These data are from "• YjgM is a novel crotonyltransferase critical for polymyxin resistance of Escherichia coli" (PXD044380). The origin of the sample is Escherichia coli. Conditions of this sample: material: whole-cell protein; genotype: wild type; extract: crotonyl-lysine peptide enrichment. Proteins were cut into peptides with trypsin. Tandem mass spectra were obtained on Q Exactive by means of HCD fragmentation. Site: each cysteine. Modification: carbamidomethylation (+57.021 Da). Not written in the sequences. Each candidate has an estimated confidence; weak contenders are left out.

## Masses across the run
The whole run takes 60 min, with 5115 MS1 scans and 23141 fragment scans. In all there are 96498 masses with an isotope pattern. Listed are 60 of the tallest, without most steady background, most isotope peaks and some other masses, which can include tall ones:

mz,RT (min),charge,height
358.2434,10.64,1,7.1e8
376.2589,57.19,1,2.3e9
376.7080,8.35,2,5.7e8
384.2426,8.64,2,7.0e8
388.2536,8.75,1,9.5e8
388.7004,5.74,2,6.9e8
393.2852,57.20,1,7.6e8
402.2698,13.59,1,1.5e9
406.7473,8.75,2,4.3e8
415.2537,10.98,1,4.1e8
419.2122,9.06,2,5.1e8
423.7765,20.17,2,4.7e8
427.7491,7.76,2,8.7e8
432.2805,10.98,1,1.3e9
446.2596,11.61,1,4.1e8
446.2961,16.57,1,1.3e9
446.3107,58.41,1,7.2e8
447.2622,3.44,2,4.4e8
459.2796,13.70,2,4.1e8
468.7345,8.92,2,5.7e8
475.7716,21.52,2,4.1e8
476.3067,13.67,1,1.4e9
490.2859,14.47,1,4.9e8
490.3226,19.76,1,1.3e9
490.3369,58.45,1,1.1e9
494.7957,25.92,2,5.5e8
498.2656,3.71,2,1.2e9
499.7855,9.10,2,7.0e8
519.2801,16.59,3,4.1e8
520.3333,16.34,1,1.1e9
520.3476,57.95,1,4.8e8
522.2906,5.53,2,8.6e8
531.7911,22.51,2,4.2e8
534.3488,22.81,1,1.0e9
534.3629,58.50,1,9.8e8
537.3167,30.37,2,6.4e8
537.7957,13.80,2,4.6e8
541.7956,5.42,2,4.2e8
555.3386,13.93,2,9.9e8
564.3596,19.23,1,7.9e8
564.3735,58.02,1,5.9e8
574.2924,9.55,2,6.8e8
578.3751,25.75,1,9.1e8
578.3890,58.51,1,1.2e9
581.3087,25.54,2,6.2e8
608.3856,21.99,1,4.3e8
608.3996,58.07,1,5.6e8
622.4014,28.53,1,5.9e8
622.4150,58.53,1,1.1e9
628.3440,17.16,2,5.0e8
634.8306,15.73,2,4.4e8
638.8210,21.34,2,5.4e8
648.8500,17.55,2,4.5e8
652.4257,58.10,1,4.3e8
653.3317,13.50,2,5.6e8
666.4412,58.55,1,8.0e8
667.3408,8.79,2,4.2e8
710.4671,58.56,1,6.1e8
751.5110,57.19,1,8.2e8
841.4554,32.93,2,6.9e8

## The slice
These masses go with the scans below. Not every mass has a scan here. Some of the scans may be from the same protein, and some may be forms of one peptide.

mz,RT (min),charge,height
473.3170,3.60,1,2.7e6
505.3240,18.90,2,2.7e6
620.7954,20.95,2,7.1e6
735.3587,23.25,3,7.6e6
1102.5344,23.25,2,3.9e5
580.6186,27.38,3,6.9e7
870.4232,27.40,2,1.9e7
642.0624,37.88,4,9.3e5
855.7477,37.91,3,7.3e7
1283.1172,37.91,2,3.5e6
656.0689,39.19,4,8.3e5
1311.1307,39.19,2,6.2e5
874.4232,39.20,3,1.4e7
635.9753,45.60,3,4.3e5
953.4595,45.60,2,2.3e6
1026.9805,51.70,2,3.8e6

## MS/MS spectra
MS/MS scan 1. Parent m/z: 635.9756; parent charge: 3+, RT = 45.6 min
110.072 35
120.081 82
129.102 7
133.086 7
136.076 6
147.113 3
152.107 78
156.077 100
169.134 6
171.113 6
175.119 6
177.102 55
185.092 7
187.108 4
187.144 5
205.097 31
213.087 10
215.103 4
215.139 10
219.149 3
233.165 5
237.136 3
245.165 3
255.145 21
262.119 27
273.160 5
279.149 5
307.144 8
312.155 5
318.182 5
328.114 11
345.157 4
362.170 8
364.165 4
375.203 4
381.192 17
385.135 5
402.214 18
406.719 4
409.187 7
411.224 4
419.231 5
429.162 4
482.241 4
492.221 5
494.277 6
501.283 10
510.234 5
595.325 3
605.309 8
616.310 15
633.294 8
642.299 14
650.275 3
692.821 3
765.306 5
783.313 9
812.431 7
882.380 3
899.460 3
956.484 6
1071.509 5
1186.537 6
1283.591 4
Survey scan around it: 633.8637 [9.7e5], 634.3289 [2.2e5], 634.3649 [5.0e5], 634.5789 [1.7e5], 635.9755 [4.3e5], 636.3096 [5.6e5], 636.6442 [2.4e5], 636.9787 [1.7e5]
Assignment: GFGFITPDDGSK(cr)DVFVH
Match probability: 90%
Protein: Cold shock protein CspA (cspA, P0A9Y1) (or a close relative)
Peak identities:
110.072 35 Imm-H
120.081 82 Imm-F
129.102 7 none
133.086 7 none
136.076 6 none
147.113 3 none
152.107 78 none
156.077 100 y1
169.134 6 none
171.113 6 none
175.119 6 none
177.102 55 a2
185.092 7 internal-PD-CO
187.108 4 internal-DV-CO
187.144 5 internal-IT-CO
205.097 31 b2
213.087 10 internal-PD
215.103 4 internal-DV
215.139 10 internal-IT
219.149 3 none
233.165 5 none
237.136 3 y2-H2O
245.165 3 none
255.145 21 y2
262.119 27 b3
273.160 5 none
279.149 5 none
307.144 8 none
312.155 5 internal-K(cr)D
318.182 5 internal-GFI
328.114 11 internal-PDD
345.157 4 none
362.170 8 internal-DVF
364.165 4 none
375.203 4 none
381.192 17 a4
385.135 5 internal-PDDG
402.214 18 y3
406.719 4 y6(2+)
409.187 7 b4
411.224 4 internal-K(cr)DV
419.231 5 internal-GFIT
429.162 4 internal-TPDD
482.241 4 none
492.221 5 none
494.277 6 none
501.283 10 y4
510.234 5 none
595.325 3 none
605.309 8 b6-H2O
616.310 15 y5
633.294 8 y11-H2O(2+)
642.299 14 y11(2+)
650.275 3 none
692.821 3 y12(2+)
765.306 5 none
783.313 9 none
812.431 7 y6
882.380 3 none
899.460 3 y7
956.484 6 y8
1071.509 5 y9
1186.537 6 y10
1283.591 4 y11

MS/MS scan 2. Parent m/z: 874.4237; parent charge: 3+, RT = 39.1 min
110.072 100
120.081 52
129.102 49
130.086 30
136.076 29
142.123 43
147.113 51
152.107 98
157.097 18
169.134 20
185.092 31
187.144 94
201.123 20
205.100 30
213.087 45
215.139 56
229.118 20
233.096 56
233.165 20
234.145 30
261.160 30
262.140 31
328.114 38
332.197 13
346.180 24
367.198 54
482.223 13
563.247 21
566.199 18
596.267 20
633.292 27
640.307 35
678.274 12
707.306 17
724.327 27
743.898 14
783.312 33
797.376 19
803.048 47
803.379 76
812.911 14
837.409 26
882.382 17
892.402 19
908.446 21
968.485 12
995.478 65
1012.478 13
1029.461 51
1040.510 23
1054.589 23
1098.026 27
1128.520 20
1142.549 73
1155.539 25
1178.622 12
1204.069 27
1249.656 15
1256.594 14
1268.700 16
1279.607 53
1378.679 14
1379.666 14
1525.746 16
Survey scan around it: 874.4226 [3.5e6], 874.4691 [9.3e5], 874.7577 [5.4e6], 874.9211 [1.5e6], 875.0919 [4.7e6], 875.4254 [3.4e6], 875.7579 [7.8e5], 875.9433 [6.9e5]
Assignment: ITPDDGSK(cr)DVFVHFSAIQNDGYK
Match probability: 90%
Protein: Cold shock protein CspA (cspA, P0A9Y1)
Peak identities:
110.072 100 Imm-H
120.081 52 Imm-F
129.102 49 y1-H2O
130.086 30 y1-NH3
136.076 29 Imm-Y
142.123 43 none
147.113 51 y1
152.107 98 none
157.097 18 none
169.134 20 none
185.092 31 internal-PD-CO
187.144 94 a2
201.123 20 none
205.100 30 none
213.087 45 internal-PD
215.139 56 b2
229.118 20 none
233.096 56 none
233.165 20 none
234.145 30 none
261.160 30 none
262.140 31 none
328.114 38 internal-PDD
332.197 13 none
346.180 24 none
367.198 54 y3
482.223 13 y4
563.247 21 none
566.199 18 none
596.267 20 y5
633.292 27 none
640.307 35 y11(2+)
678.274 12 none
707.306 17 y6-NH3
724.327 27 y6
743.898 14 none
783.312 33 none
797.376 19 none
803.048 47 y21(3+)
803.379 76 y21(3+) M+1
812.911 14 y14(2+)
837.409 26 y7
882.382 17 none
892.402 19 none
908.446 21 y8
968.485 12 y16(2+)
995.478 65 y9
1012.478 13 none
1029.461 51 none
1040.510 23 y18(2+)
1054.589 23 none
1098.026 27 y19(2+)
1128.520 20 none
1142.549 73 y10
1155.539 25 y20(2+)
1178.622 12 none
1204.069 27 y21(2+)
1249.656 15 none
1256.594 14 none
1268.700 16 none
1279.607 53 y11
1378.679 14 y12
1379.666 14 none
1525.746 16 y13

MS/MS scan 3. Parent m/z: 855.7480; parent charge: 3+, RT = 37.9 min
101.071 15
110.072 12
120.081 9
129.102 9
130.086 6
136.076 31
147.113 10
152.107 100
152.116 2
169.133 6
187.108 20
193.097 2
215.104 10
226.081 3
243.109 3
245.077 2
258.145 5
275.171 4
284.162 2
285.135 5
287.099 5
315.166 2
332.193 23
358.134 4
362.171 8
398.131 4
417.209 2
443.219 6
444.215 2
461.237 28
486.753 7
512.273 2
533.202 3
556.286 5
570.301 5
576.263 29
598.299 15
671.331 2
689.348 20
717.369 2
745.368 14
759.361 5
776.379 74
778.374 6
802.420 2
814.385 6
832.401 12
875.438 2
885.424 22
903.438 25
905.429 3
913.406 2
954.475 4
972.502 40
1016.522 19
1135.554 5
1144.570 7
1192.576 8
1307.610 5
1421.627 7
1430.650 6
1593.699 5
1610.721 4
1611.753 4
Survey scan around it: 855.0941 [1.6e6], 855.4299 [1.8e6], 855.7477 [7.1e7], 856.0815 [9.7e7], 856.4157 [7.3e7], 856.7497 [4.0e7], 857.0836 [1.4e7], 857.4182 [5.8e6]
Assignment: DVFVHFSAIQNDGYK(cr)SLDEGQK
Match probability: 99%
Protein: Cold shock protein CspA (cspA, P0A9Y1)
Peak identities:
101.071 15 Imm-Q
110.072 12 Imm-H
120.081 9 Imm-F
129.102 9 y1-H2O
130.086 6 y1-NH3
136.076 31 Imm-Y
147.113 10 y1
152.107 100 none
152.116 2 none
169.133 6 none
187.108 20 a2
193.097 2 none
215.104 10 b2
226.081 3 none
243.109 3 internal-QN
245.077 2 internal-DE
258.145 5 y2-NH3
275.171 4 y2
284.162 2 internal-K(cr)S
285.135 5 internal-HF
287.099 5 internal-NDG
315.166 2 y3-NH3
332.193 23 y3
358.134 4 internal-QND
362.171 8 b3
398.131 4 none
417.209 2 none
443.219 6 none
444.215 2 y4-NH3
461.237 28 b4
486.753 7 y8(2+)
512.273 2 internal-K(cr)SLD
533.202 3 none
556.286 5 none
570.301 5 a5
576.263 29 y5
598.299 15 b5
671.331 2 y6-H2O
689.348 20 y6
717.369 2 a6
745.368 14 b6
759.361 5 y7-NH3
776.379 74 y7
778.374 6 none
802.420 2 none
814.385 6 b7-H2O
832.401 12 b7
875.438 2 a8
885.424 22 b8-H2O
903.438 25 b8
905.429 3 none
913.406 2 none
954.475 4 none
972.502 40 y8
1016.522 19 b9
1135.554 5 y9
1144.570 7 b10
1192.576 8 y10
1307.610 5 y11
1421.627 7 none
1430.650 6 none
1593.699 5 none
1610.721 4 none
1611.753 4 none

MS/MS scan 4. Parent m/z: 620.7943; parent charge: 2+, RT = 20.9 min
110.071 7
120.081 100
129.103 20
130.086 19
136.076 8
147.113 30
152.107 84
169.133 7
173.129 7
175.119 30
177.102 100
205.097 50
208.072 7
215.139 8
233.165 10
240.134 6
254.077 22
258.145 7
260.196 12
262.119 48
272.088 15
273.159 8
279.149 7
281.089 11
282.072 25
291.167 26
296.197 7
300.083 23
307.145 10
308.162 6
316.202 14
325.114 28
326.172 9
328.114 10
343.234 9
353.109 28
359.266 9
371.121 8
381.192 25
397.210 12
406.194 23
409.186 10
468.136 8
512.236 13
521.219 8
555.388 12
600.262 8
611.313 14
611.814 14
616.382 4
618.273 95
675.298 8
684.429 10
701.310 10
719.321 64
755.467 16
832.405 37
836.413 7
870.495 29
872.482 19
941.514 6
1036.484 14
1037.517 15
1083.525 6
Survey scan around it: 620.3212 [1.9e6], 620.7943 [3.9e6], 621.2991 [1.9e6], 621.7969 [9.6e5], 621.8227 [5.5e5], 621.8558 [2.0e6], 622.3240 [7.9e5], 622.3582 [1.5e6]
Relative to scan 1, this peptide measures about 665.33 Da lighter. Recurring here: that scan's b2, b3 and b4. Moved by the same mass: that scan's y11 to 618.273 (y6 here).
Assignment: GFGFITPDDGSK
Match probability: 99%
Protein: Cold shock protein CspA (cspA, P0A9Y1) (or a close relative)
Peak identities:
110.071 7 none
120.081 100 Imm-F
129.103 20 y1-H2O
130.086 19 y1-NH3
136.076 8 none
147.113 30 y1
152.107 84 none
169.133 7 none
173.129 7 none
175.119 30 none
177.102 100 a2
205.097 50 b2
208.072 7 none
215.139 8 internal-IT
233.165 10 none
240.134 6 none
254.077 22 none
258.145 7 none
260.196 12 none
262.119 48 b3
272.088 15 none
273.159 8 y3-H2O
279.149 7 none
281.089 11 none
282.072 25 none
291.167 26 y3
296.197 7 none
300.083 23 none
307.145 10 none
308.162 6 none
316.202 14 none
325.114 28 none
326.172 9 none
328.114 10 internal-PDD
343.234 9 none
353.109 28 none
359.266 9 none
371.121 8 none
381.192 25 a4
397.210 12 none
406.194 23 y4
409.186 10 b4
468.136 8 none
512.236 13 none
521.219 8 y5
555.388 12 none
600.262 8 y6-H2O
611.313 14 none
611.814 14 none
616.382 4 none
618.273 95 y6
675.298 8 none
684.429 10 none
701.310 10 y7-H2O
719.321 64 y7
755.467 16 none
832.405 37 y8
836.413 7 none
870.495 29 none
872.482 19 none
941.514 6 none
1036.484 14 none
1037.517 15 none
1083.525 6 none

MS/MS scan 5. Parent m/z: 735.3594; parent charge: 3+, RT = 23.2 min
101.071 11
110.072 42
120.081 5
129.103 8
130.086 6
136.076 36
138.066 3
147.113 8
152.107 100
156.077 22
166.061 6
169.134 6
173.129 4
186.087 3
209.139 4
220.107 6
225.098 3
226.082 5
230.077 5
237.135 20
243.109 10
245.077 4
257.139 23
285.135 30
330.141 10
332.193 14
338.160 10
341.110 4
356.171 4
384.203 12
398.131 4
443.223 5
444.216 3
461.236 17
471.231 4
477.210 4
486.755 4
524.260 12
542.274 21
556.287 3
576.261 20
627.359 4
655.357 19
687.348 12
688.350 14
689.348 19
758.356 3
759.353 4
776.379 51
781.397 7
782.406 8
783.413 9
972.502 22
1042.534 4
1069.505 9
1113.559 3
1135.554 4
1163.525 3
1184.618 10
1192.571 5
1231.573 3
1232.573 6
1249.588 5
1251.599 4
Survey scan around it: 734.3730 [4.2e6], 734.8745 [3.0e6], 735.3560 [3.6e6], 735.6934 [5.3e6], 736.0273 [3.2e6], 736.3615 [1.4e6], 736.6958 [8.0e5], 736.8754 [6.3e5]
Compared with scan 3, this peptide measures about 361.17 Da lighter. The peaks in common include that scan's y3, y5, y6, y7, y8, y8(2+), y9 and y10. Shifted by that mass: that scan's b5 to 237.135 (b2 here), b6 to 384.203 (b3 here), b7 to 471.231 (b4 here), b8 to 542.274 (b5 here), b9 to 655.357 (b6 here).
Assignment: VHFSAIQNDGYK(cr)SLDEGQK
Match probability: 90%
Protein: Cold shock protein CspA (cspA, P0A9Y1)
Peak identities:
101.071 11 Imm-Q
110.072 42 Imm-H
120.081 5 Imm-F
129.103 8 y1-H2O
130.086 6 y1-NH3
136.076 36 Imm-Y
138.066 3 none
147.113 8 y1
152.107 100 none
156.077 22 none
166.061 6 none
169.134 6 none
173.129 4 none
186.087 3 internal-GQ
209.139 4 a2
220.107 6 none
225.098 3 none
226.082 5 none
230.077 5 internal-ND
237.135 20 b2
243.109 10 internal-QN
245.077 4 internal-DE
257.139 23 internal-HF-CO
285.135 30 internal-HF
330.141 10 none
332.193 14 y3
338.160 10 none
341.110 4 none
356.171 4 none
384.203 12 b3
398.131 4 none
443.223 5 y4-H2O
444.216 3 y4-NH3
461.236 17 y4
471.231 4 b4
477.210 4 none
486.755 4 y8(2+)
524.260 12 b5-H2O
542.274 21 b5
556.287 3 none
576.261 20 y5
627.359 4 a6
655.357 19 b6
687.348 12 none
688.350 14 none
689.348 19 y6
758.356 3 b13(2+)
759.353 4 y7-NH3
776.379 51 y7
781.397 7 none
782.406 8 none
783.413 9 b7
972.502 22 y8
1042.534 4 none
1069.505 9 b10
1113.559 3 none
1135.554 4 y9
1163.525 3 none
1184.618 10 none
1192.571 5 y10
1231.573 3 none
1232.573 6 b11
1249.588 5 none
1251.599 4 none

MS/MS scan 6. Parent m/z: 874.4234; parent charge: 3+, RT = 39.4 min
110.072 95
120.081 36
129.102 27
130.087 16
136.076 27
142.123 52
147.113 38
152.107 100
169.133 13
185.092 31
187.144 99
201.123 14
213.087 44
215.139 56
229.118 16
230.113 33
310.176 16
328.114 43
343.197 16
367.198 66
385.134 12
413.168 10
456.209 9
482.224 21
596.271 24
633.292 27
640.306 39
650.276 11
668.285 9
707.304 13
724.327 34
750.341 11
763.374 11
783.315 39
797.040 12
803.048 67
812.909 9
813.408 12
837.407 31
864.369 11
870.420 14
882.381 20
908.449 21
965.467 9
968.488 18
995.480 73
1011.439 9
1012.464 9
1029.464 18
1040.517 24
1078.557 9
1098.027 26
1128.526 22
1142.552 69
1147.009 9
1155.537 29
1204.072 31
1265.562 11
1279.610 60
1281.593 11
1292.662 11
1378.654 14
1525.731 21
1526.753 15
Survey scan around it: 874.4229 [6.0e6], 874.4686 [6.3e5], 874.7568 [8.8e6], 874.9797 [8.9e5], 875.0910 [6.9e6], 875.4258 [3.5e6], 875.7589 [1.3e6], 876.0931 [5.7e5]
Same precursor as scan 2 and at about the same time. The peaks in common include that scan's y13, y14(2+), y16(2+), y18(2+), y19(2+), y20(2+), y21(2+) and y21(3+).
Assignment: ITPDDGSK(cr)DVFVHFSAIQNDGYK
Match probability: 90%
Protein: Cold shock protein CspA (cspA, P0A9Y1)
Peak identities:
110.072 95 Imm-H
120.081 36 Imm-F
129.102 27 y1-H2O
130.087 16 y1-NH3
136.076 27 Imm-Y
142.123 52 none
147.113 38 y1
152.107 100 none
169.133 13 none
185.092 31 internal-PD-CO
187.144 99 a2
201.123 14 none
213.087 44 internal-PD
215.139 56 b2
229.118 16 none
230.113 33 none
310.176 16 y2
328.114 43 internal-PDD
343.197 16 none
367.198 66 y3
385.134 12 internal-PDDG
413.168 10 none
456.209 9 internal-DGSK(cr)
482.224 21 y4
596.271 24 y5
633.292 27 none
640.306 39 y11(2+)
650.276 11 none
668.285 9 b7-H2O
707.304 13 y6-NH3
724.327 34 y6
750.341 11 none
763.374 11 y13(2+)
783.315 39 none
797.040 12 none
803.048 67 y21(3+)
812.909 9 y14(2+)
813.408 12 y14(2+) M+1
837.407 31 y7
864.369 11 none
870.420 14 y15(2+)
882.381 20 none
908.449 21 y8
965.467 9 none
968.488 18 y16(2+)
995.480 73 y9
1011.439 9 none
1012.464 9 none
1029.464 18 none
1040.517 24 y18(2+)
1078.557 9 none
1098.027 26 y19(2+)
1128.526 22 none
1142.552 69 y10
1147.009 9 y20-NH3(2+)
1155.537 29 y20(2+)
1204.072 31 y21(2+)
1265.562 11 none
1279.610 60 y11
1281.593 11 none
1292.662 11 none
1378.654 14 none
1525.731 21 y13
1526.753 15 none

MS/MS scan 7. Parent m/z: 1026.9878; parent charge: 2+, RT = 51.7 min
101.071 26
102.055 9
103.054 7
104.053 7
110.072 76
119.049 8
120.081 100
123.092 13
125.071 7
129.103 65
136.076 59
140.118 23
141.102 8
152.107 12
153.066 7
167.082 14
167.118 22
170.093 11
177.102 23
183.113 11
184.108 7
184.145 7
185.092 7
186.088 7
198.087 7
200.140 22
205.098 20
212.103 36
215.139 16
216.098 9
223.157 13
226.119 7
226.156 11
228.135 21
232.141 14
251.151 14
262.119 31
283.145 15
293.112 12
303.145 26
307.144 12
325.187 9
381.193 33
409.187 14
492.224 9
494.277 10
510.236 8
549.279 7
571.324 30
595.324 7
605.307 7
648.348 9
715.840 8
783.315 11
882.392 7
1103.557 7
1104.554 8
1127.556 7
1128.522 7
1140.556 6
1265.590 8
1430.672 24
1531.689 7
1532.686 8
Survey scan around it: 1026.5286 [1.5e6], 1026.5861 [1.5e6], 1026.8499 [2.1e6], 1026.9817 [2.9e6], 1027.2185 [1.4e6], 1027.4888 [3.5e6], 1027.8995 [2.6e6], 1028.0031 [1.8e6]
Compared with scan 1, the neutral mass is about 147.06 Da heavier. Shared peaks include that scan's b2, b3 and b4. Moved by the same mass, divided by the ion's charge: that scan's y3 to 549.279 (y4 here), y4 to 648.348 (y5 here), y8 to 1103.557 (y9 here), y11 to 1430.672 (y12 here), y11(2+) to 715.840 (y12(2+) here).
Assignment: GFGFITPDDGSK(cr)DVFVHF
Match probability: 90%
Protein: Cold shock protein CspA (cspA, P0A9Y1) (or a close relative)
Peak identities:
101.071 26 none
102.055 9 none
103.054 7 none
104.053 7 none
110.072 76 Imm-H
119.049 8 none
120.081 100 Imm-F
123.092 13 none
125.071 7 none
129.103 65 none
136.076 59 none
140.118 23 none
141.102 8 none
152.107 12 none
153.066 7 none
167.082 14 none
167.118 22 none
170.093 11 none
177.102 23 a2
183.113 11 none
184.108 7 none
184.145 7 none
185.092 7 none
186.088 7 none
198.087 7 none
200.140 22 none
205.098 20 b2
212.103 36 none
215.139 16 none
216.098 9 none
223.157 13 none
226.119 7 none
226.156 11 none
228.135 21 none
232.141 14 none
251.151 14 none
262.119 31 b3
283.145 15 none
293.112 12 none
303.145 26 y2
307.144 12 none
325.187 9 none
381.193 33 a4
409.187 14 b4
492.224 9 none
494.277 10 none
510.236 8 none
549.279 7 y4
571.324 30 none
595.324 7 none
605.307 7 b6-H2O
648.348 9 y5
715.840 8 y12(2+)
783.315 11 none
882.392 7 none
1103.557 7 y9
1104.554 8 y9 M+1
1127.556 7 none
1128.522 7 none
1140.556 6 none
1265.590 8 none
1430.672 24 y12
1531.689 7 y13
1532.686 8 y13 M+1

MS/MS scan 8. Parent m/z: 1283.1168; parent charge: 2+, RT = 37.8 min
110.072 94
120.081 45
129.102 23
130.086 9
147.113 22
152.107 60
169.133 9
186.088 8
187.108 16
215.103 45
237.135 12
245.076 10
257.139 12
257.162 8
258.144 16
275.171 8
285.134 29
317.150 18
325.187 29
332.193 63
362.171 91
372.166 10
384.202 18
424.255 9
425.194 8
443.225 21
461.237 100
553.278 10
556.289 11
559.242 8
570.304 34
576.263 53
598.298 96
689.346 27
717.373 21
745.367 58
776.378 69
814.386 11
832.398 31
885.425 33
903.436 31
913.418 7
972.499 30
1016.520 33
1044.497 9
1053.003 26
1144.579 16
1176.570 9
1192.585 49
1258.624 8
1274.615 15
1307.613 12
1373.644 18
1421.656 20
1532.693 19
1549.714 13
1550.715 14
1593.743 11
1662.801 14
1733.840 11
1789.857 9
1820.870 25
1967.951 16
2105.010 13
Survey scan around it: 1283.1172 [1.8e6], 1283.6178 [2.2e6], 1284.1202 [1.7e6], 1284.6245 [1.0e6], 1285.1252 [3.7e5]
Same neutral mass as scan 3, at another charge and at about the same time. The peaks in common include that scan's y2, y3, y5, y6, y7, y8, y10 and y11.
Assignment: DVFVHFSAIQNDGYK(cr)SLDEGQK
Match probability: 99%
Protein: Cold shock protein CspA (cspA, P0A9Y1)
Peak identities:
110.072 94 Imm-H
120.081 45 Imm-F
129.102 23 y1-H2O
130.086 9 y1-NH3
147.113 22 y1
152.107 60 none
169.133 9 none
186.088 8 internal-GQ
187.108 16 a2
215.103 45 b2
237.135 12 internal-VH
245.076 10 internal-DE
257.139 12 internal-HF-CO
257.162 8 y2-H2O
258.144 16 y2-NH3
275.171 8 y2
285.134 29 internal-HF
317.150 18 none
325.187 29 none
332.193 63 y3
362.171 91 b3
372.166 10 internal-HFS
384.202 18 internal-FVH
424.255 9 none
425.194 8 none
443.225 21 b4-H2O
461.237 100 b4
553.278 10 none
556.289 11 none
559.242 8 y5-NH3
570.304 34 a5
576.263 53 y5
598.298 96 b5
689.346 27 y6
717.373 21 a6
745.367 58 b6
776.378 69 y7
814.386 11 b7-H2O
832.398 31 b7
885.425 33 b8-H2O
903.436 31 b8
913.418 7 none
972.499 30 y8
1016.520 33 b9
1044.497 9 b18-NH3(2+)
1053.003 26 b18(2+)
1144.579 16 b10
1176.570 9 none
1192.585 49 y10
1258.624 8 b11
1274.615 15 precursor-NH3(2+)
1307.613 12 y11
1373.644 18 b12
1421.656 20 y12
1532.693 19 y13-NH3
1549.714 13 y13
1550.715 14 y13 M+1
1593.743 11 b14
1662.801 14 y14
1733.840 11 y15
1789.857 9 b15
1820.870 25 y16
1967.951 16 y17
2105.010 13 b18

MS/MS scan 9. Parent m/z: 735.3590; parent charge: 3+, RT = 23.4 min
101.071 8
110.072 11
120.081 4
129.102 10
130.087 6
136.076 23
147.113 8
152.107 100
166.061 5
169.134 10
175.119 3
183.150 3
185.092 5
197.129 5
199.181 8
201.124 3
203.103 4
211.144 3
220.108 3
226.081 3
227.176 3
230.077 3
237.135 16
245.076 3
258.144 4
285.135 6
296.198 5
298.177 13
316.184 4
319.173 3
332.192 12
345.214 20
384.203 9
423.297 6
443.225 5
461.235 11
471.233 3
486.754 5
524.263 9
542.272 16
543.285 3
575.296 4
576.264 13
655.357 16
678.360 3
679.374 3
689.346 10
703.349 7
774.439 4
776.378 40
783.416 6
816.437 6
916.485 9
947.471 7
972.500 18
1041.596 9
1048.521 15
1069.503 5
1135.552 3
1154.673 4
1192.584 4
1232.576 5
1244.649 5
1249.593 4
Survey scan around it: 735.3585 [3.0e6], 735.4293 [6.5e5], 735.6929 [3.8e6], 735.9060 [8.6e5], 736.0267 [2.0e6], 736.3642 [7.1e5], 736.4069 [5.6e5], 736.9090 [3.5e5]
The same precursor as scan 5 and at about the same time. The peaks in common include that scan's y4, y5, y6, y7, y8, y8(2+), y9 and y10.
Assignment: VHFSAIQNDGYK(cr)SLDEGQK
Match probability: 90%
Protein: Cold shock protein CspA (cspA, P0A9Y1)
Peak identities:
101.071 8 Imm-Q
110.072 11 Imm-H
120.081 4 Imm-F
129.102 10 y1-H2O
130.087 6 y1-NH3
136.076 23 Imm-Y
147.113 8 y1
152.107 100 none
166.061 5 none
169.134 10 none
175.119 3 none
183.150 3 none
185.092 5 none
197.129 5 none
199.181 8 none
201.124 3 internal-SL
203.103 4 none
211.144 3 none
220.108 3 none
226.081 3 none
227.176 3 none
230.077 3 internal-ND
237.135 16 b2
245.076 3 internal-DE
258.144 4 y2-NH3
285.135 6 internal-HF
296.198 5 none
298.177 13 none
316.184 4 none
319.173 3 b6-H2O(2+)
332.192 12 y3
345.214 20 none
384.203 9 b3
423.297 6 none
443.225 5 y4-H2O
461.235 11 y4
471.233 3 b4
486.754 5 y8(2+)
524.263 9 b5-H2O
542.272 16 b5
543.285 3 none
575.296 4 none
576.264 13 y5
655.357 16 b6
678.360 3 none
679.374 3 none
689.346 10 y6
703.349 7 none
774.439 4 none
776.378 40 y7
783.416 6 b7
816.437 6 none
916.485 9 none
947.471 7 none
972.500 18 y8
1041.596 9 none
1048.521 15 none
1069.503 5 b10
1135.552 3 y9
1154.673 4 none
1192.584 4 y10
1232.576 5 b11
1244.649 5 none
1249.593 4 none

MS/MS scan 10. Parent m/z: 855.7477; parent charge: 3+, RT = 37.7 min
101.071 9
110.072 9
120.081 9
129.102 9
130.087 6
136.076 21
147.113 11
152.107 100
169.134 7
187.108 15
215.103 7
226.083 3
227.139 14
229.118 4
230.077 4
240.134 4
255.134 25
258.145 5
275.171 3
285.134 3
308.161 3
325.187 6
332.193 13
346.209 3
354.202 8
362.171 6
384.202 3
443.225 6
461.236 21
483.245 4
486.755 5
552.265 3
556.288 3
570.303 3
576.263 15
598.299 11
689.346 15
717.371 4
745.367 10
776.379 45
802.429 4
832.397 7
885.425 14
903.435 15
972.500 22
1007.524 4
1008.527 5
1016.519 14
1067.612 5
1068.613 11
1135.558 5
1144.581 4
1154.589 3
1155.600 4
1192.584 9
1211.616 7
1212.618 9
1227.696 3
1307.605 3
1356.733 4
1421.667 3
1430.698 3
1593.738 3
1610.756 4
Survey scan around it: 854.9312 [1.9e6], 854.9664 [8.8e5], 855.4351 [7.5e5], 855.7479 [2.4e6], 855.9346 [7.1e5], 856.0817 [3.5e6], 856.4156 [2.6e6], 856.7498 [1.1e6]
The same precursor as scan 3 and at about the same time. Shared peaks include that scan's y5, y6, y7, y8, y8(2+), y9, y10 and y11.
Assignment: DVFVHFSAIQNDGYK(cr)SLDEGQK
Match probability: 99%
Protein: Cold shock protein CspA (cspA, P0A9Y1)
Peak identities:
101.071 9 Imm-Q
110.072 9 Imm-H
120.081 9 Imm-F
129.102 9 y1-H2O
130.087 6 y1-NH3
136.076 21 Imm-Y
147.113 11 y1
152.107 100 none
169.134 7 none
187.108 15 a2
215.103 7 b2
226.083 3 none
227.139 14 none
229.118 4 internal-LD
230.077 4 internal-ND
240.134 4 none
255.134 25 none
258.145 5 y2-NH3
275.171 3 y2
285.134 3 internal-HF
308.161 3 none
325.187 6 none
332.193 13 y3
346.209 3 none
354.202 8 none
362.171 6 b3
384.202 3 internal-FVH
443.225 6 b4-H2O
461.236 21 b4
483.245 4 none
486.755 5 y8(2+)
552.265 3 none
556.288 3 none
570.303 3 a5
576.263 15 y5
598.299 11 b5
689.346 15 y6
717.371 4 a6
745.367 10 b6
776.379 45 y7
802.429 4 none
832.397 7 b7
885.425 14 b8-H2O
903.435 15 b8
972.500 22 y8
1007.524 4 none
1008.527 5 none
1016.519 14 b9
1067.612 5 none
1068.613 11 none
1135.558 5 y9
1144.581 4 b10
1154.589 3 none
1155.600 4 none
1192.584 9 y10
1211.616 7 none
1212.618 9 none
1227.696 3 none
1307.605 3 y11
1356.733 4 none
1421.667 3 y12
1430.698 3 none
1593.738 3 b14
1610.756 4 none

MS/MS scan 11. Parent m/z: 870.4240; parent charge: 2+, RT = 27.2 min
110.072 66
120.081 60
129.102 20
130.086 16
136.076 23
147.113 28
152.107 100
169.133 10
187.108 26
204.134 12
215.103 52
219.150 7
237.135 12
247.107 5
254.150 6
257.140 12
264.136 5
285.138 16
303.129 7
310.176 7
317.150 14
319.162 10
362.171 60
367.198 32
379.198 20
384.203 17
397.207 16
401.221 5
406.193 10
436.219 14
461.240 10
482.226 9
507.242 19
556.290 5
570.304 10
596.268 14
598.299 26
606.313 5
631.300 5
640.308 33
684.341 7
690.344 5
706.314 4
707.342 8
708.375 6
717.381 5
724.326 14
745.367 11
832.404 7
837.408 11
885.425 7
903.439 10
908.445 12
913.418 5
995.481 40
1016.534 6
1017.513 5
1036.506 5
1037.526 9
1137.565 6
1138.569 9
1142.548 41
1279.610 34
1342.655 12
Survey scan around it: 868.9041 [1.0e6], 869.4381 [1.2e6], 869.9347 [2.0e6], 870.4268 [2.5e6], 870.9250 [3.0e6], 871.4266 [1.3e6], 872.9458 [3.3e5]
Compared with scan 8, this peptide measures about 825.39 Da lighter. The peaks in common include that scan's b2, b3, b4, b5, b6, b7, b8 and y1. Moved by the same mass: scan 8's y10 to 367.198 (y3 here), y11 to 482.226 (y4 here), y12 to 596.268 (y5 here), y13 to 724.326 (y6 here), y14 to 837.408 (y7 here).
Assignment: DVFVHFSAIQNDGYK
Match probability: 99%
Protein: Cold shock protein CspA (cspA, P0A9Y1)
Peak identities:
110.072 66 Imm-H
120.081 60 Imm-F
129.102 20 y1-H2O
130.086 16 y1-NH3
136.076 23 Imm-Y
147.113 28 y1
152.107 100 none
169.133 10 none
187.108 26 a2
204.134 12 none
215.103 52 b2
219.150 7 none
237.135 12 internal-VH
247.107 5 none
254.150 6 none
257.140 12 none
264.136 5 none
285.138 16 none
303.129 7 none
310.176 7 y2
317.150 14 none
319.162 10 none
362.171 60 b3
367.198 32 y3
379.198 20 none
384.203 17 internal-FVH
397.207 16 none
401.221 5 none
406.193 10 none
436.219 14 none
461.240 10 b4
482.226 9 y4
507.242 19 none
556.290 5 none
570.304 10 a5
596.268 14 y5
598.299 26 b5
606.313 5 none
631.300 5 y11-H2O(2+)
640.308 33 y11(2+)
684.341 7 none
690.344 5 none
706.314 4 y6-H2O
707.342 8 none
708.375 6 none
717.381 5 none
724.326 14 y6
745.367 11 b6
832.404 7 b7
837.408 11 y7
885.425 7 b8-H2O
903.439 10 b8
908.445 12 y8
913.418 5 none
995.481 40 y9
1016.534 6 none
1017.513 5 none
1036.506 5 none
1037.526 9 none
1137.565 6 none
1138.569 9 none
1142.548 41 y10
1279.610 34 y11
1342.655 12 none

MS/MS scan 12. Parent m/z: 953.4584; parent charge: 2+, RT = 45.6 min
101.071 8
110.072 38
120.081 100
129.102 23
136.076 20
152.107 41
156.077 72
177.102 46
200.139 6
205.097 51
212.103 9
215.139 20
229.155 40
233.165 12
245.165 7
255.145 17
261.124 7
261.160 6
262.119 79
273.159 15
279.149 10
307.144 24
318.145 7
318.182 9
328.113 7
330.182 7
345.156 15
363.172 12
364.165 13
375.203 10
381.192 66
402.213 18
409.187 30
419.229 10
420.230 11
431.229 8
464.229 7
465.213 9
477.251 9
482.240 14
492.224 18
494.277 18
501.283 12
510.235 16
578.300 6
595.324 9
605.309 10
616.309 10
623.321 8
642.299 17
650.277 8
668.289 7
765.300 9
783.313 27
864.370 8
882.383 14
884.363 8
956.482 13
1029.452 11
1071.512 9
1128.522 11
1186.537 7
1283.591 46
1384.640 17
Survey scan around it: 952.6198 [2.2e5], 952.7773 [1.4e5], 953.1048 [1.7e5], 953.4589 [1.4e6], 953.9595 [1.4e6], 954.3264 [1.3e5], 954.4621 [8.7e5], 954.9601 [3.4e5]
The same neutral mass as scan 1, at another charge and at about the same time. The peaks in common include scan 1's y3, y4, y5, y8, y9, y10, y11 and y11(2+).
Assignment: GFGFITPDDGSK(cr)DVFVH
Match probability: 90%
Protein: Cold shock protein CspA (cspA, P0A9Y1) (or a close relative)
Peak identities:
101.071 8 none
110.072 38 Imm-H
120.081 100 Imm-F
129.102 23 none
136.076 20 none
152.107 41 none
156.077 72 y1
177.102 46 a2
200.139 6 none
205.097 51 b2
212.103 9 none
215.139 20 internal-IT
229.155 40 none
233.165 12 internal-FI-CO
245.165 7 none
255.145 17 y2
261.124 7 none
261.160 6 internal-FI
262.119 79 b3
273.159 15 none
279.149 10 none
307.144 24 none
318.145 7 none
318.182 9 internal-GFI
328.113 7 internal-PDD
330.182 7 none
345.156 15 none
363.172 12 none
364.165 13 none
375.203 10 none
381.192 66 a4
402.213 18 y3
409.187 30 b4
419.229 10 internal-GFIT
420.230 11 none
431.229 8 none
464.229 7 none
465.213 9 none
477.251 9 none
482.240 14 none
492.224 18 none
494.277 18 none
501.283 12 y4
510.235 16 none
578.300 6 none
595.324 9 a6
605.309 10 b6-H2O
616.309 10 y5
623.321 8 b6
642.299 17 y11(2+)
650.277 8 none
668.289 7 internal-PDDGSK(cr)
765.300 9 none
783.313 27 none
864.370 8 none
882.383 14 none
884.363 8 none
956.482 13 y8
1029.452 11 none
1071.512 9 y9
1128.522 11 none
1186.537 7 y10
1283.591 46 y11
1384.640 17 y12

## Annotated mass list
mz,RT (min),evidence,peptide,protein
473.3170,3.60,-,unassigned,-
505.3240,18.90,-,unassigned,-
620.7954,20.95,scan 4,GFGFITPDDGSK,cspA (or a close relative)
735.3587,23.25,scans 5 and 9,VHFSAIQNDGYK(cr)SLDEGQK,cspA
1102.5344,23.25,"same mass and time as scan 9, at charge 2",VHFSAIQNDGYK(cr)SLDEGQK,cspA
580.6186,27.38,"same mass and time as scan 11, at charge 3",DVFVHFSAIQNDGYK,cspA
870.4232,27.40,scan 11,DVFVHFSAIQNDGYK,cspA
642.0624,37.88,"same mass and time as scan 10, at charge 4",DVFVHFSAIQNDGYK(cr)SLDEGQK,cspA
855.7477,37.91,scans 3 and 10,DVFVHFSAIQNDGYK(cr)SLDEGQK,cspA
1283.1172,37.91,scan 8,DVFVHFSAIQNDGYK(cr)SLDEGQK,cspA
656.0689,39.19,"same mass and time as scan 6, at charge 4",ITPDDGSK(cr)DVFVHFSAIQNDGYK,cspA
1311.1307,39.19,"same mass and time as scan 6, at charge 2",ITPDDGSK(cr)DVFVHFSAIQNDGYK,cspA
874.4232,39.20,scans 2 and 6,ITPDDGSK(cr)DVFVHFSAIQNDGYK,cspA
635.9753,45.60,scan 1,GFGFITPDDGSK(cr)DVFVH,cspA (or a close relative)
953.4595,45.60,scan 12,GFGFITPDDGSK(cr)DVFVH,cspA (or a close relative)
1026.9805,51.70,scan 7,GFGFITPDDGSK(cr)DVFVHF,cspA (or a close relative)

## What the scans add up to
- Scans 1, 2, 3, 4, 5, 6, 7, 8, 9, 10, 11 and 12: 7 peptides of Cold shock protein CspA (cspA, P0A9Y1). These scans cover residues 17-50 of its 70 residues. 3 of the peptides could also come from a close relative.